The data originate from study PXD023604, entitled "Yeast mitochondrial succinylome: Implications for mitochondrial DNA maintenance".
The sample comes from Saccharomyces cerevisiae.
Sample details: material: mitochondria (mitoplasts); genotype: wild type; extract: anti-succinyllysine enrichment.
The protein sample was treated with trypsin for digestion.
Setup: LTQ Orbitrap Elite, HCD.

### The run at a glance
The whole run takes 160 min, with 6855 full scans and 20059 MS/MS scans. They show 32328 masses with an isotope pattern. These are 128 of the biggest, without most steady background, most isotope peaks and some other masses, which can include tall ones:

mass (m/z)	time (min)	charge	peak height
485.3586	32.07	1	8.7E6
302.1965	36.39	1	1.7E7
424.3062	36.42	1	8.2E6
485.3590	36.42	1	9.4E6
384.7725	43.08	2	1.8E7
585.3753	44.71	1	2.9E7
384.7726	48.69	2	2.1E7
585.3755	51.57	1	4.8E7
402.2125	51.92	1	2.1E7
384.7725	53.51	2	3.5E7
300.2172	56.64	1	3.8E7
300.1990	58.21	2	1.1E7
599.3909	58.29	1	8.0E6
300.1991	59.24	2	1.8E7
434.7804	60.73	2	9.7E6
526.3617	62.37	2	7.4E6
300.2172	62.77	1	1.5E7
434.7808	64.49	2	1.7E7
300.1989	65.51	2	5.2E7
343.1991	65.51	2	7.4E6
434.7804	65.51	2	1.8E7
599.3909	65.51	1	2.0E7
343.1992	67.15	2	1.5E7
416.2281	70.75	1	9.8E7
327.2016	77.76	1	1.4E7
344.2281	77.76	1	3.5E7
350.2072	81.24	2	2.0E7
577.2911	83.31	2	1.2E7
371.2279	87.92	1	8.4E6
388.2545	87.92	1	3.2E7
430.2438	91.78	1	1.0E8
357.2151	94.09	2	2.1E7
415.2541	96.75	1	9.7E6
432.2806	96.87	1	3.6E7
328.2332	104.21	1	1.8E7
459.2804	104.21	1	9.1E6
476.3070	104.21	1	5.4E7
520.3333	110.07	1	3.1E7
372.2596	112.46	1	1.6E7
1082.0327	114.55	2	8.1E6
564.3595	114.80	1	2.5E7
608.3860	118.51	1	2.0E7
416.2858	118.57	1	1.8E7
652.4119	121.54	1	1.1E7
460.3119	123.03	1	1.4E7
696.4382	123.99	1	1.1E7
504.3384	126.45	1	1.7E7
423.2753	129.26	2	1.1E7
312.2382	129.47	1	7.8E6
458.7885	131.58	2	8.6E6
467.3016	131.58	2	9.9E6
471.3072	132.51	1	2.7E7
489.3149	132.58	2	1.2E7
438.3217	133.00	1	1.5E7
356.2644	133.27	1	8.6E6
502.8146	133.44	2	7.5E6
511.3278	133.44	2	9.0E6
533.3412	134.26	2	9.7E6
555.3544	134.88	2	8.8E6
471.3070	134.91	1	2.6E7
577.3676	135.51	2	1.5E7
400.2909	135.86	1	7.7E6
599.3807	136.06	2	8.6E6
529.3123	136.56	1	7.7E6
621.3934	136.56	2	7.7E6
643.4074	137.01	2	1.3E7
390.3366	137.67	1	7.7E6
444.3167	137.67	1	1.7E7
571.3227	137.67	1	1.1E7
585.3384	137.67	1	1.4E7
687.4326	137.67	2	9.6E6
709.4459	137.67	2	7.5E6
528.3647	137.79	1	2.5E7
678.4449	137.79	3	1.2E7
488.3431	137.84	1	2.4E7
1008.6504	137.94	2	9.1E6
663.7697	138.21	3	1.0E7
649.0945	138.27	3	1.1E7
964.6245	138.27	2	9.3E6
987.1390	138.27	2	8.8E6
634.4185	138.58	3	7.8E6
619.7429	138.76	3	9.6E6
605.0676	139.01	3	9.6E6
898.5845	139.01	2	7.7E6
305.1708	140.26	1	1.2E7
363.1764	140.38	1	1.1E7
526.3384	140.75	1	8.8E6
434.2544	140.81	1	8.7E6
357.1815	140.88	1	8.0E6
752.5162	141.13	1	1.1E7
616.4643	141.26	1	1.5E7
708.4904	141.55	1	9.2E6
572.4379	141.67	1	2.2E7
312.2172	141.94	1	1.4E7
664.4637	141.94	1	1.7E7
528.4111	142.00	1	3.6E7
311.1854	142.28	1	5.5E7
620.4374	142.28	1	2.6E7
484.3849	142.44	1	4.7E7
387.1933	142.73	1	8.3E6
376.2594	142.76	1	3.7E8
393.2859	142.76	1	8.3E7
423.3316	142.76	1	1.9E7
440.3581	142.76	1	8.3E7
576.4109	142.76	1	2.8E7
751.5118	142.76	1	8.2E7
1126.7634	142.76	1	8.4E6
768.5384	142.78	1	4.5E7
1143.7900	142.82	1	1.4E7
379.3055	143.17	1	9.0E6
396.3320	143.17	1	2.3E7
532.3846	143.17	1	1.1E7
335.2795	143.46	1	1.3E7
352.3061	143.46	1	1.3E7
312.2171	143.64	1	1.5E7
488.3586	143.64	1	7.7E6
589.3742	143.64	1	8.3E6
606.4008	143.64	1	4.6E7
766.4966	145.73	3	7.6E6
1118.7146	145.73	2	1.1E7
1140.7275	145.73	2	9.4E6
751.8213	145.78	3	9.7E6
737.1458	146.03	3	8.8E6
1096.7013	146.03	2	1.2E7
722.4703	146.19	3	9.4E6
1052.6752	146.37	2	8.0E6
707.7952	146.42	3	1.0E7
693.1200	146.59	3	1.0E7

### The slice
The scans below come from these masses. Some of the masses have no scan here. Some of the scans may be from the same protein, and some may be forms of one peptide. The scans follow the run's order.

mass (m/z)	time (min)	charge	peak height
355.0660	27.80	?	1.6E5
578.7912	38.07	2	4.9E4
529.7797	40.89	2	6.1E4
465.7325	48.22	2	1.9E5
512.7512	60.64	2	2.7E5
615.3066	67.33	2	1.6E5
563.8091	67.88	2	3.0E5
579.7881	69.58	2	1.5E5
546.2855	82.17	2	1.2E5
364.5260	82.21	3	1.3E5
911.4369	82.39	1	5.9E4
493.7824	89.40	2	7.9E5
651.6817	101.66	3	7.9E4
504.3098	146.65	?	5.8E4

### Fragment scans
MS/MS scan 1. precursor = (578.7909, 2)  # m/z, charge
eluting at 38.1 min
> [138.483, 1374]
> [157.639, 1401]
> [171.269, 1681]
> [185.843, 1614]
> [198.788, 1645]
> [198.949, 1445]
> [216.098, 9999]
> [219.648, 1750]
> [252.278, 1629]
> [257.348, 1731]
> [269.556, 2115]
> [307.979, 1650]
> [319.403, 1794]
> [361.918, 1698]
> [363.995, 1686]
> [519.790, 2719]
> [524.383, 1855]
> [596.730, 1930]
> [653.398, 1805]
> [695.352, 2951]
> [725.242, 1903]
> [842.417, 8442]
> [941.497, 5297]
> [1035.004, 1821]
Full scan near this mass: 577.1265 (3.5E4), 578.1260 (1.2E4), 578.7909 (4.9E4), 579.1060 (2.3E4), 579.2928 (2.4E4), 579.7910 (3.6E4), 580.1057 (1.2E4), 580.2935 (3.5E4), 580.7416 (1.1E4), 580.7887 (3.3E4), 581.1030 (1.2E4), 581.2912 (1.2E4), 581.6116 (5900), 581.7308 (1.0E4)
Possible peptides:
1) SQVFAQHPDK (confidence 60%)
Annotated peaks:
216.098 → b2
695.352 → y6
842.417 → y7
941.497 → y8

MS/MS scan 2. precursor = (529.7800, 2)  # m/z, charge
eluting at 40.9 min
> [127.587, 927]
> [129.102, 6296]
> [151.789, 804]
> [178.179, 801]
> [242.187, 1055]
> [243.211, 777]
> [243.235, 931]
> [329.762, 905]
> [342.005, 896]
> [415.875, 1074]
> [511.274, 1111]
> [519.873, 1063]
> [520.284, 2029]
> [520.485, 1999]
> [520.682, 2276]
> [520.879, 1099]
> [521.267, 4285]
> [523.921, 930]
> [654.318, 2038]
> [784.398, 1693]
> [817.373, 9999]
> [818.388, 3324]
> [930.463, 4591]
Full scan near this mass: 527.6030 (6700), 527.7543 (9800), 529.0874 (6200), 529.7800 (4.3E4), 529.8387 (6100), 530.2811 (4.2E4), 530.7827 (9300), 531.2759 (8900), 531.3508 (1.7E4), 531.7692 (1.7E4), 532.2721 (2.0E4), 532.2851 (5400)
Possible peptides:
1) KLYSEYQK (confidence 99%)
Annotated peaks:
129.102 → y1-H2O
242.187 → b2
521.267 → prec-NH3^2
654.318 → y5
784.398 → b6
817.373 → y6
930.463 → y7

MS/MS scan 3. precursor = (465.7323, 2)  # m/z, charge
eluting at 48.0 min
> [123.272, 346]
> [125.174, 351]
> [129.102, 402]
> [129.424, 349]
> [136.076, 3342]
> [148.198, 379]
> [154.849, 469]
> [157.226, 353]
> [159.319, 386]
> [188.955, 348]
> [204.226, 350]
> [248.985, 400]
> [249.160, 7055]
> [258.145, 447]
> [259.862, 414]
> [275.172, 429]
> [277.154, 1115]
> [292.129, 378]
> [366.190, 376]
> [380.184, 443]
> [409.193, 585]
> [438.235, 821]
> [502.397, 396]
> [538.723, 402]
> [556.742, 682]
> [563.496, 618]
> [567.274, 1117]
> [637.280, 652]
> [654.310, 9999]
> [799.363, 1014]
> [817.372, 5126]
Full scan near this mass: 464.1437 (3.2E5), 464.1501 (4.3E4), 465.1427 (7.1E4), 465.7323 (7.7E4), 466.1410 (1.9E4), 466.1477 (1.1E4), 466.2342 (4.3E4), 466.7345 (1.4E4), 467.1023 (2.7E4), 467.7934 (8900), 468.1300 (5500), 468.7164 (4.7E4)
Possible peptides:
1) LYSEYQK (confidence 99%)
Annotated peaks:
129.102 → y1-H2O
136.076 → immonium Y
249.160 → a2
258.145 → y2-NH3
275.172 → y2
277.154 → b2
292.129 → internal YQ
409.193 → y6^2
438.235 → y3
567.274 → y4
637.280 → y5-NH3
654.310 → y5
799.363 → y6-H2O
817.372 → y6

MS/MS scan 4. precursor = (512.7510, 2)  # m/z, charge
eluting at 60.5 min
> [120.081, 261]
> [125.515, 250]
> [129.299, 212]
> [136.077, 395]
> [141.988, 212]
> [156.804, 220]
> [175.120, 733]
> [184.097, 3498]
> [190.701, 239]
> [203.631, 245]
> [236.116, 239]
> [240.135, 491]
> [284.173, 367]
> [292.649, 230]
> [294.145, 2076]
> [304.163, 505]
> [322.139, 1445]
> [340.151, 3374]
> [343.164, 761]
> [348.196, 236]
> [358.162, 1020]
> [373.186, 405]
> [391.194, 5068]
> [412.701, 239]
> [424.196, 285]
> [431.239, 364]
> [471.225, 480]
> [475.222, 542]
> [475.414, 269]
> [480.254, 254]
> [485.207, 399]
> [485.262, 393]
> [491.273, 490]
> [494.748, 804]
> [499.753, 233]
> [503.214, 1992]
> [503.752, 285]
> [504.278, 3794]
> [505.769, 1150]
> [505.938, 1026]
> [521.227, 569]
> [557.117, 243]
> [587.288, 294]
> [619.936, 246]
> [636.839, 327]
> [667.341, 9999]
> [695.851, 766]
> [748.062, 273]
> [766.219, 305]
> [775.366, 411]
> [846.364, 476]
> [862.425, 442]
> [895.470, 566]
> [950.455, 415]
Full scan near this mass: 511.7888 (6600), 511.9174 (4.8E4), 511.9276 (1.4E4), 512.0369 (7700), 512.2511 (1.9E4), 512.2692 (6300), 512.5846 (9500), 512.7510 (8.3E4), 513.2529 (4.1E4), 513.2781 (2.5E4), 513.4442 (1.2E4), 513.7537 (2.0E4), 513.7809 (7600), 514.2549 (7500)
Possible peptides:
1) EK[Succinyl]YISER (confidence 99%)
Annotated peaks:
136.077 → immonium Y
175.120 → y1
304.163 → y2
340.151 → b2-H2O
358.162 → b2
373.186 → y3-H2O
391.194 → y3
503.214 → b3-H2O
503.752 → prec-H2O^2
504.278 → y4
521.227 → b3
667.341 → y5

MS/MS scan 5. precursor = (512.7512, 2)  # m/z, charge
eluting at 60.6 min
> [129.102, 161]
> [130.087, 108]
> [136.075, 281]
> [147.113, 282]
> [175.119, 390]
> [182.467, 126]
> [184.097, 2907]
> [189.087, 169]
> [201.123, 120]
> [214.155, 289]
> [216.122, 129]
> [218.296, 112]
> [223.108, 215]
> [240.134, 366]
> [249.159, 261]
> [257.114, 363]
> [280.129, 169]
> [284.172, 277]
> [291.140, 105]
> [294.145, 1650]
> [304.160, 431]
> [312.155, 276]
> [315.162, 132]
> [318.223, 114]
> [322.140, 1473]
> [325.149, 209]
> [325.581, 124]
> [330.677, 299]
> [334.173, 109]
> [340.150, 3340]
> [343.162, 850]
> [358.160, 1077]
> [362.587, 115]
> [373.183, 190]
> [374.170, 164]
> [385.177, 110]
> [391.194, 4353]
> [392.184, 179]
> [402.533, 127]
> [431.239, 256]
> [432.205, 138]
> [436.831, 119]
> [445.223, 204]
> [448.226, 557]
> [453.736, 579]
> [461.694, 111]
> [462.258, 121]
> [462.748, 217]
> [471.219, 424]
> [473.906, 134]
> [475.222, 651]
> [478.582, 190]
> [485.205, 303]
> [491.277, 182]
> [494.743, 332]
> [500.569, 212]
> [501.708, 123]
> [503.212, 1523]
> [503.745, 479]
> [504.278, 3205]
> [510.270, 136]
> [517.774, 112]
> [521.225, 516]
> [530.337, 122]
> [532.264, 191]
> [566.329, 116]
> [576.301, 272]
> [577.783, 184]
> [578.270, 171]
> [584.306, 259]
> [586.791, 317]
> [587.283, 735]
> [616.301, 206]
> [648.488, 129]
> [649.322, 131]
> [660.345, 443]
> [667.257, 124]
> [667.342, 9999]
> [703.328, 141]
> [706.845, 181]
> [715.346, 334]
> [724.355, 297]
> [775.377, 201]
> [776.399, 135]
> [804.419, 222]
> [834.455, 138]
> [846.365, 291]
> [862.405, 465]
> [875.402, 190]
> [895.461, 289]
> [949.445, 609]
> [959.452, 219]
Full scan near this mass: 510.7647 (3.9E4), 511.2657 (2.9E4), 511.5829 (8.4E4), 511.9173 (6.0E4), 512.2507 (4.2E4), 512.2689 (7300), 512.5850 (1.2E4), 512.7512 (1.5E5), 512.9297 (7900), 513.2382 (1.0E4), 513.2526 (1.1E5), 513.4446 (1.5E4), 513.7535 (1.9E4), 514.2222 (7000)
Same precursor as scan 4 and at about the same time. Shared peaks include that scan's b2, b3, y1, y2, y3, y4 and y5.
Possible peptides:
1) EK[Succinyl]YISER (confidence 99%)
Annotated peaks:
136.075 → immonium Y
175.119 → y1
201.123 → internal IS
304.160 → y2
334.173 → y5^2
340.150 → b2-H2O
358.160 → b2
373.183 → y3-H2O
374.170 → y3-NH3
391.194 → y3
392.184 → internal K[Succinyl]Y
448.226 → y6^2
503.212 → b3-H2O
503.745 → prec-H2O^2
504.278 → y4
521.225 → b3
616.301 → b4-H2O
649.322 → y5-H2O
667.342 → y5
703.328 → b5-H2O
895.461 → y6

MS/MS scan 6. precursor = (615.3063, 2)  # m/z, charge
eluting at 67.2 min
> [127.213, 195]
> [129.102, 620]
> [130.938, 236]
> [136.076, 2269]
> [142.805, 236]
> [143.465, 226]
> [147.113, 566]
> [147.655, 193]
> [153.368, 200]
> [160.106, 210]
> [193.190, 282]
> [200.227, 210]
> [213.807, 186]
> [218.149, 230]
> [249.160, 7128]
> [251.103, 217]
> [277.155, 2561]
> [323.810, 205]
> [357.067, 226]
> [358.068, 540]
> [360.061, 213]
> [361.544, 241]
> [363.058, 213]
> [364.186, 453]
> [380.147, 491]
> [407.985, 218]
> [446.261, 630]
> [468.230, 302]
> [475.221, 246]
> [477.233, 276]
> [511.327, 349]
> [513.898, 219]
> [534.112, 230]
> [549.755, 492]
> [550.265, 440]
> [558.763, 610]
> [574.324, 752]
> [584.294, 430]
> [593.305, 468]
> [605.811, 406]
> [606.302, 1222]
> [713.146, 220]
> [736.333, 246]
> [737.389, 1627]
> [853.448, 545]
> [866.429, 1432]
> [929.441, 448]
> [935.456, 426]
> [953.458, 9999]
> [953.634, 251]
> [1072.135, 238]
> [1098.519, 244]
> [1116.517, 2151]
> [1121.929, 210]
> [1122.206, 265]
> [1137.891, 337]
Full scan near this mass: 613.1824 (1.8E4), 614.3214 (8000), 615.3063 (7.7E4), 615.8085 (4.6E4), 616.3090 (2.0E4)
Against scan 3, the neutral mass is about 299.15 Da heavier. The peaks in common include scan 3's b2. Shifted by that mass: that scan's y2 to 574.324 (y4 here), y3 to 737.389 (y5 here), y4 to 866.429 (y6 here), y5 to 953.458 (y7 here), y6 to 1116.517 (y8 here).
Possible peptides:
1) LYSEYQK[Succinyl]AK (confidence 99%)
Annotated peaks:
129.102 → y1-H2O
136.076 → immonium Y
147.113 → y1
218.149 → y2
249.160 → a2
251.103 → internal YS
277.155 → b2
364.186 → b3
380.147 → internal YSE
446.261 → y3
468.230 → y7-H2O^2
475.221 → b4-H2O
477.233 → y7^2
549.755 → y8-H2O^2
558.763 → y8^2
574.324 → y4
606.302 → prec-H2O^2
737.389 → y5
866.429 → y6
935.456 → y7-H2O
953.458 → y7
1098.519 → y8-H2O
1116.517 → y8

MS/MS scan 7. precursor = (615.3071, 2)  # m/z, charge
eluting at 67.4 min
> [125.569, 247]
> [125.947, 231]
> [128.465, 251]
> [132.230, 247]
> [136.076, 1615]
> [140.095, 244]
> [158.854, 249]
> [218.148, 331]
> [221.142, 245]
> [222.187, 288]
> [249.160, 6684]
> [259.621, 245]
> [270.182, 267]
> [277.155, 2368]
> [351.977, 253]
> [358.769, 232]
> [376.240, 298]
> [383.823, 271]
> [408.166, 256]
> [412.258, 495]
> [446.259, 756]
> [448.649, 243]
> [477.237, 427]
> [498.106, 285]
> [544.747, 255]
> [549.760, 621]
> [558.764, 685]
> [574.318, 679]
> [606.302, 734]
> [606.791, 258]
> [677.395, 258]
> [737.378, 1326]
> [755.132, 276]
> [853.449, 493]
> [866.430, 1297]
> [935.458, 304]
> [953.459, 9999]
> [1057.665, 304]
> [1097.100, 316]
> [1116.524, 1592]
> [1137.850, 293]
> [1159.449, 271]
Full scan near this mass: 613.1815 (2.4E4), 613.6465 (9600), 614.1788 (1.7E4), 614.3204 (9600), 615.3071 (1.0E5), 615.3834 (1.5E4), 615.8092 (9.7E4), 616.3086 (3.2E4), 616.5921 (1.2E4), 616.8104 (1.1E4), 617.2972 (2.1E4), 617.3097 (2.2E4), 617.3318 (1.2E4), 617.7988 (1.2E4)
The same precursor as scan 6 and at about the same time. Recurring here: that scan's y3, y4, y5, y6, y7, y7^2, y8 and y8^2.
Possible peptides:
1) LYSEYQK[Succinyl]AK (confidence 80%)
2) LYSEYQKAK[Succinyl] (confidence 15%)
Positional isomers that this scan does not fully resolve.
Annotated peaks (first sequence):
136.076 → immonium Y
218.148 → y2
249.160 → a2
277.155 → b2
446.259 → y3
477.237 → y7^2
549.760 → y8-H2O^2
558.764 → y8^2
574.318 → y4
606.302 → prec-H2O^2
606.791 → prec-NH3^2
737.378 → y5
866.430 → y6
935.458 → y7-H2O
953.459 → y7
1116.524 → y8

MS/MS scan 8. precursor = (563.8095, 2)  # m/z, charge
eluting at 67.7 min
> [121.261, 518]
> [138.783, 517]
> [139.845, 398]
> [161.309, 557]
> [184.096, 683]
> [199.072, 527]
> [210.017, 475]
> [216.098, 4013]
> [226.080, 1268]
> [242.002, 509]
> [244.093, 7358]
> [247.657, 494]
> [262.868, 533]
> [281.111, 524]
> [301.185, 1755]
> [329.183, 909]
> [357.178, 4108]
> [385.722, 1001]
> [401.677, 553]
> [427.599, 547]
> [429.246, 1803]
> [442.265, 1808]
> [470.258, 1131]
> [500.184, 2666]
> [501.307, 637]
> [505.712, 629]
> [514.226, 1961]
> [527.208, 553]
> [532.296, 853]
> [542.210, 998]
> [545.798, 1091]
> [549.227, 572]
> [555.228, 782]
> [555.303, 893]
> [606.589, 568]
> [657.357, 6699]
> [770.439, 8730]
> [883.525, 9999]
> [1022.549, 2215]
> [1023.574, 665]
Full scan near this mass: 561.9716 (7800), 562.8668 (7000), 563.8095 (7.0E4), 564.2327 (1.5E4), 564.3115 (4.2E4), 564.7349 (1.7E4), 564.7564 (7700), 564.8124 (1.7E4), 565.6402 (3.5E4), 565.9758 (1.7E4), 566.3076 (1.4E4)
Possible peptides:
1) NELIK[Succinyl]QGPK (confidence 99%)
Annotated peaks:
216.098 → a2
226.080 → b2-H2O
244.093 → b2
301.185 → y3
329.183 → y5^2
357.178 → b3
385.722 → y6^2
429.246 → y4
442.265 → y7^2
470.258 → b4
555.303 → prec-NH3^2
657.357 → y5
770.439 → y6
883.525 → y7

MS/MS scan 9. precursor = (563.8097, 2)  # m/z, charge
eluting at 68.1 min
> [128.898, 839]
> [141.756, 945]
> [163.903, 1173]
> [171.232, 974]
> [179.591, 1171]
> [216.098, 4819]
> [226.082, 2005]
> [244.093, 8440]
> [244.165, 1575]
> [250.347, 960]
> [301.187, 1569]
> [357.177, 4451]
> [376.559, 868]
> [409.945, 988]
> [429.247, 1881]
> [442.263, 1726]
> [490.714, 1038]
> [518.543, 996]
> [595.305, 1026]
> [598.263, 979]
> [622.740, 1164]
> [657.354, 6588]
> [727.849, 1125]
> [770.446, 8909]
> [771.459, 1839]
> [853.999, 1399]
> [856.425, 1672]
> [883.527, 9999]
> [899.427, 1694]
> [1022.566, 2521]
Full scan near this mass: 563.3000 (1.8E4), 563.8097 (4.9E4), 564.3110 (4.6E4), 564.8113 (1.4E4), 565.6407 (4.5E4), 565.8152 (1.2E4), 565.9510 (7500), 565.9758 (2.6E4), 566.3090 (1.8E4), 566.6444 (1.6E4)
The same precursor as scan 8 and at about the same time. Recurring here: scan 8's b2, b3, y3, y4, y5, y6, y7 and y7^2.
Possible peptides:
1) NELIK[Succinyl]QGPK (confidence 99%)
Annotated peaks:
216.098 → a2
226.082 → b2-H2O
244.093 → b2
244.165 → y2
301.187 → y3
357.177 → b3
429.247 → y4
442.263 → y7^2
657.354 → y5
770.446 → y6
883.527 → y7

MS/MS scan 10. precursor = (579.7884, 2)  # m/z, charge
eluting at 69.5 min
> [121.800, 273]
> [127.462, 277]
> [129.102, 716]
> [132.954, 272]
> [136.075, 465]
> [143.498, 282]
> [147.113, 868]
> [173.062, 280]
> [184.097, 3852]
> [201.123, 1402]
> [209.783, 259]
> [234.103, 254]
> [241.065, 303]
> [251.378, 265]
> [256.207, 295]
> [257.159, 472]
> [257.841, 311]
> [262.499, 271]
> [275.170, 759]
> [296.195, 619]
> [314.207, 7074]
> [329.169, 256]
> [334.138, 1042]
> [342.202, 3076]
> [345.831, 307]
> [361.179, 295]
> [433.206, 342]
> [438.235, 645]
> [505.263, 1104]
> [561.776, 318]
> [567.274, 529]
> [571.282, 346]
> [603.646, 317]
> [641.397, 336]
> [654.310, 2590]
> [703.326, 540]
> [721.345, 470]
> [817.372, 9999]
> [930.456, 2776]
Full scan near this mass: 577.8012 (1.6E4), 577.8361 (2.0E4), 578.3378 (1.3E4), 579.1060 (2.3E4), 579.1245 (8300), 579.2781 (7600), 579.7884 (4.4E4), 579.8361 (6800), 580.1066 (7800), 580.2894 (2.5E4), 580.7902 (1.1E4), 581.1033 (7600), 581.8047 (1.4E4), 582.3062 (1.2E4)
Against scan 2, the neutral mass is about 100.02 Da heavier. Recurring here: that scan's y5, y6 and y7. Moved by the same mass: that scan's b2 to 342.202.
Possible peptides:
1) K[Succinyl]LYSEYQK (confidence 99%)
Annotated peaks:
129.102 → y1-H2O
136.075 → immonium Y
147.113 → y1
201.123 → a1
257.159 → y2-H2O
275.170 → y2
314.207 → a2
342.202 → b2
361.179 → b5^2
438.235 → y3
505.263 → b3
567.274 → y4
571.282 → prec-NH3^2
654.310 → y5
703.326 → b5-H2O
721.345 → b5
817.372 → y6
930.456 → y7

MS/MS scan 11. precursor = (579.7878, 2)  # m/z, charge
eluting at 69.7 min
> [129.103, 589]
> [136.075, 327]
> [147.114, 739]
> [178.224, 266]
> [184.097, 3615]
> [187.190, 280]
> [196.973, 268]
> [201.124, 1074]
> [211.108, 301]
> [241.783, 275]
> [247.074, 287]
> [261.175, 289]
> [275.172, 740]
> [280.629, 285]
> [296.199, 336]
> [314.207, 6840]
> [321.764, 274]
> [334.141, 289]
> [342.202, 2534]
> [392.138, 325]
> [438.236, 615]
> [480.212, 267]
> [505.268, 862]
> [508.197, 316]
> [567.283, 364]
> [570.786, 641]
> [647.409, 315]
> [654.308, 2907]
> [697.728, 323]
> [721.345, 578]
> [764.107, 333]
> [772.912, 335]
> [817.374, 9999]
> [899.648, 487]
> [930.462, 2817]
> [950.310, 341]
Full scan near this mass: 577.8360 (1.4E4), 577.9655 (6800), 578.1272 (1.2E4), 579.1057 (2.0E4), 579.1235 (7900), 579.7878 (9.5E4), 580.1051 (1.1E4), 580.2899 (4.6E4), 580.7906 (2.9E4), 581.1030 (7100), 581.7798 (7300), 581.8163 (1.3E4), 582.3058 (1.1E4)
The same precursor as scan 10 and at about the same time. The peaks in common include scan 10's b5, y1, y2, y3, y4, y5, y6 and y7.
Possible peptides:
1) K[Succinyl]LYSEYQK (confidence 99%)
Annotated peaks:
129.103 → y1-H2O
136.075 → immonium Y
147.114 → y1
201.124 → a1
275.172 → y2
314.207 → a2
342.202 → b2
438.236 → y3
505.268 → b3
567.283 → y4
570.786 → prec-H2O^2
654.308 → y5
721.345 → b5
817.374 → y6
930.462 → y7

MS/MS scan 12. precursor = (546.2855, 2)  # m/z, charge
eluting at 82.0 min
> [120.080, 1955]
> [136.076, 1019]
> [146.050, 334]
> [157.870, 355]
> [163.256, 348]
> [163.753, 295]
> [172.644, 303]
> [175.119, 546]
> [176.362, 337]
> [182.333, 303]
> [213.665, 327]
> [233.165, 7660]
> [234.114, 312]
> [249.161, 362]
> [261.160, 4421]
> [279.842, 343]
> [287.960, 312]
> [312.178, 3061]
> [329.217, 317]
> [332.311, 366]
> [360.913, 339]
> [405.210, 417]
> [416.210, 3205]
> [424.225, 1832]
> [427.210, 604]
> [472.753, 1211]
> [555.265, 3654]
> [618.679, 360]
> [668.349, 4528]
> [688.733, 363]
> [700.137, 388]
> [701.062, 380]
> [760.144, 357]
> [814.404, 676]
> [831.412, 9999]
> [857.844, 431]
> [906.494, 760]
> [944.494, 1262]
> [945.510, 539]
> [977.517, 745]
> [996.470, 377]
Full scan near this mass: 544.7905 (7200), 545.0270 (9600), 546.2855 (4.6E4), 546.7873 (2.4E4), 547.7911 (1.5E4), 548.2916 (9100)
Possible peptides:
1) FLYLQDHR (confidence 99%)
Annotated peaks:
120.080 → immonium F
136.076 → immonium Y
175.119 → y1
233.165 → a2
261.160 → b2
312.178 → y2
416.210 → y6^2
424.225 → b3
427.210 → y3
472.753 → y7^2
555.265 → y4
668.349 → y5
831.412 → y6
944.494 → y7

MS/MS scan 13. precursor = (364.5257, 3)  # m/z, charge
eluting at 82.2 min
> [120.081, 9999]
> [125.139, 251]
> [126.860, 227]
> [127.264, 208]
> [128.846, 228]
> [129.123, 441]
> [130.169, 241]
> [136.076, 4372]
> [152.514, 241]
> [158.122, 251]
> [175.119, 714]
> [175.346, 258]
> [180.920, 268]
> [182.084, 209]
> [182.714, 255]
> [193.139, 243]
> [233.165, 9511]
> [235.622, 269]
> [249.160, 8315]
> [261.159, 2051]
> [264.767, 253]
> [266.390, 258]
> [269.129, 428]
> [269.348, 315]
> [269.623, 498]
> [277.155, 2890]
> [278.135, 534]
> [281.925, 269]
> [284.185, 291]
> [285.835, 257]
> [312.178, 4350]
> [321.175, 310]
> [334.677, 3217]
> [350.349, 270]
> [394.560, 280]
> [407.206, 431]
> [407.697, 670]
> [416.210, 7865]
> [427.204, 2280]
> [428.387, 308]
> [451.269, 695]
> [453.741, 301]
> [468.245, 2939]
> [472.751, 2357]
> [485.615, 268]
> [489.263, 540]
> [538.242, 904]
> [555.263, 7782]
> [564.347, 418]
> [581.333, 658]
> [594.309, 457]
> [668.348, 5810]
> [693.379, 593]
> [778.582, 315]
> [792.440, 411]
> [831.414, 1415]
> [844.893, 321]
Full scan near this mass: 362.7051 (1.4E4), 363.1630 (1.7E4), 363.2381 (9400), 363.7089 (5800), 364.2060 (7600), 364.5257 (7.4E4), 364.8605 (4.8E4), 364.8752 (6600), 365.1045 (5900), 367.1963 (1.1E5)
The same neutral mass as scan 12, in a different charge state and at about the same time. The peaks in common include that scan's y1, y2, y3, y4, y5, y6, y6^2 and y7^2.
Possible peptides:
1) FLYLQDHR (confidence 99%)
Annotated peaks:
120.081 → immonium F
136.076 → immonium Y
175.119 → y1
233.165 → a2
249.160 → internal LY-CO
261.159 → b2
269.129 → y4-H2O^2
269.623 → y4-NH3^2
277.155 → internal LY
278.135 → y4^2
312.178 → y2
334.677 → y5^2
407.206 → y6-H2O^2
407.697 → y6-NH3^2
416.210 → y6^2
427.204 → y3
472.751 → y7^2
538.242 → y4-NH3
555.263 → y4
668.348 → y5
831.414 → y6

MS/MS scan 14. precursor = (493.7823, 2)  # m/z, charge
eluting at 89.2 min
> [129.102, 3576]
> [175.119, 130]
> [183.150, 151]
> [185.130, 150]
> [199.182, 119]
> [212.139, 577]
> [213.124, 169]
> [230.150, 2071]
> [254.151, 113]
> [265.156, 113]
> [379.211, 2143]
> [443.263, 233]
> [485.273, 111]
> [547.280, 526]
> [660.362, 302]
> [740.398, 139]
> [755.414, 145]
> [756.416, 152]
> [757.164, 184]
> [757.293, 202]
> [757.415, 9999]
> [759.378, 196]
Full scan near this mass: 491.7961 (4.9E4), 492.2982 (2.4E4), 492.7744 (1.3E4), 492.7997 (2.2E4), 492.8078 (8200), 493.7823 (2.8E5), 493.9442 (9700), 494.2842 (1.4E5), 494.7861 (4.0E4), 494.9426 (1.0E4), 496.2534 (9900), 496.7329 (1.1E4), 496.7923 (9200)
Possible peptides: no confident match

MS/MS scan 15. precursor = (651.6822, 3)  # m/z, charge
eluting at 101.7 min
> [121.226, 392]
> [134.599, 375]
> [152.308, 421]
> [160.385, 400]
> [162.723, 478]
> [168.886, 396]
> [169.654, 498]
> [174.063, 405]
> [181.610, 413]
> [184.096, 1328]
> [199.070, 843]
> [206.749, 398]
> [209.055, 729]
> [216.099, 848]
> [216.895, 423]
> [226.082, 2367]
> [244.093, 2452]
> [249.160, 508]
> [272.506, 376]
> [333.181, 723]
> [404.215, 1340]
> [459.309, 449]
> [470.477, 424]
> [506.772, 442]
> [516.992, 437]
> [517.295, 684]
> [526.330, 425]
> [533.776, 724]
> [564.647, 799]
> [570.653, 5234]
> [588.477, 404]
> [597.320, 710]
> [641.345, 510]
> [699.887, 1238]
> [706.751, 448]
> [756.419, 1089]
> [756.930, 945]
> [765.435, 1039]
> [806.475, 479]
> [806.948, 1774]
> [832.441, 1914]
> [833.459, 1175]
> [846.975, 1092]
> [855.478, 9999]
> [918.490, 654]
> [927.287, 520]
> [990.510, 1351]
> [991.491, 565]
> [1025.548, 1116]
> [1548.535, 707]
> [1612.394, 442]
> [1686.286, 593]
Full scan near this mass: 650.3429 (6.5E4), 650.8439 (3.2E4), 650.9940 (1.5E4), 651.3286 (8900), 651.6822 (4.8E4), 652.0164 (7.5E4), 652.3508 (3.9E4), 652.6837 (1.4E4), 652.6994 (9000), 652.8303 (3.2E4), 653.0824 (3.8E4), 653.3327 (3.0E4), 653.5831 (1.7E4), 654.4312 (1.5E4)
Possible peptides:
1) ENPTLRPAEISK[Succinyl]IAGEK (confidence 99%)
Annotated peaks:
216.099 → a2
226.082 → b2-H2O
244.093 → b2
333.181 → y3
404.215 → y4
517.295 → y5
570.653 → y15^3
699.887 → y12^2
756.419 → y13^2
806.948 → y14^2
832.441 → y7
855.478 → y15^2
990.510 → b9-H2O
991.491 → b9-NH3

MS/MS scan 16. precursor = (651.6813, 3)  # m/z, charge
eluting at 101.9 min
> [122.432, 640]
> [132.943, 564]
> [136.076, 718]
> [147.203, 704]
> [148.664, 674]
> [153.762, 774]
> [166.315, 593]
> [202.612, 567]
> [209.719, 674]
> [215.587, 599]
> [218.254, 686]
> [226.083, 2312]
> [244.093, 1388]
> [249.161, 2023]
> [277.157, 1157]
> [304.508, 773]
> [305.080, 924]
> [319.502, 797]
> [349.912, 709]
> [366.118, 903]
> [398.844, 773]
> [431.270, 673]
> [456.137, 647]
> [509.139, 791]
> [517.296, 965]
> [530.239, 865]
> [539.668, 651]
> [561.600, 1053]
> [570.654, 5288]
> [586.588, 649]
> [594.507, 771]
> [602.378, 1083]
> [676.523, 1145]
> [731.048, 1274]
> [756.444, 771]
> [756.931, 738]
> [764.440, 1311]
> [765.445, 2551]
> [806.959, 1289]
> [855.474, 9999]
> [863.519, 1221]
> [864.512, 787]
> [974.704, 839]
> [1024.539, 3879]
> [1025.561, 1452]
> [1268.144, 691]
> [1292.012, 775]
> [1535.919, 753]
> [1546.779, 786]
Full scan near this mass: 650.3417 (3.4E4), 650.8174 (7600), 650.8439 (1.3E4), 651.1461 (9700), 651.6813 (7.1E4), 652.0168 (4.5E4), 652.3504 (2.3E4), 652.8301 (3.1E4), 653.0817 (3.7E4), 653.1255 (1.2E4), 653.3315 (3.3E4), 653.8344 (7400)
The same precursor as scan 15 and at about the same time. Recurring here: scan 15's b2, y5, y14^2, y15^2 and y15^3.
Possible peptides:
1) ENPTLRPAEISK[Succinyl]IAGEK (confidence 50%)
2) ENPTLRPAEISKIAGEK[Succinyl] (confidence 40%)
Positional isomers that this scan does not fully resolve.
Annotated peaks (first sequence):
202.612 → y4^2
226.083 → b2-H2O
244.093 → b2
517.296 → y5
570.654 → y15^3
806.959 → y14^2
855.474 → y15^2

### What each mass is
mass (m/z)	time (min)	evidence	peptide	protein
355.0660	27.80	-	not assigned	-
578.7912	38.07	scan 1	SQVFAQHPDK (uncertain)	ABF2, if the peptide is right
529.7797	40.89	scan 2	KLYSEYQK	ABF2
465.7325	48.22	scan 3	LYSEYQK	ABF2
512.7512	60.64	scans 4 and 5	EK[Succinyl]YISER	ABF2
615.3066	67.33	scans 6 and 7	LYSEYQK[Succinyl]AK	ABF2
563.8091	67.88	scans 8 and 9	NELIK[Succinyl]QGPK	ABF2
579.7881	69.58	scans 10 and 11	K[Succinyl]LYSEYQK	ABF2
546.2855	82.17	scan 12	FLYLQDHR	ABF2
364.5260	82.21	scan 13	FLYLQDHR	ABF2
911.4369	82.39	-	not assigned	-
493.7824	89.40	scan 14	not assigned	-
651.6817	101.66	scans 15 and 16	ENPTLRPAEISK[Succinyl]IAGEK	ABF2
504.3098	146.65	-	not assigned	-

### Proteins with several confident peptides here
- Scans 2, 3, 4, 5, 6, 7, 8, 9, 10, 11, 12, 13, 15 and 16: 7 peptides of ARS-binding factor 2, mitochondrial (ABF2, Q02486). These scans cover residues 36-44, 51-58, 64-80, 90-96 and 98-107 of its 183 residues. Scan 1 may belong here too.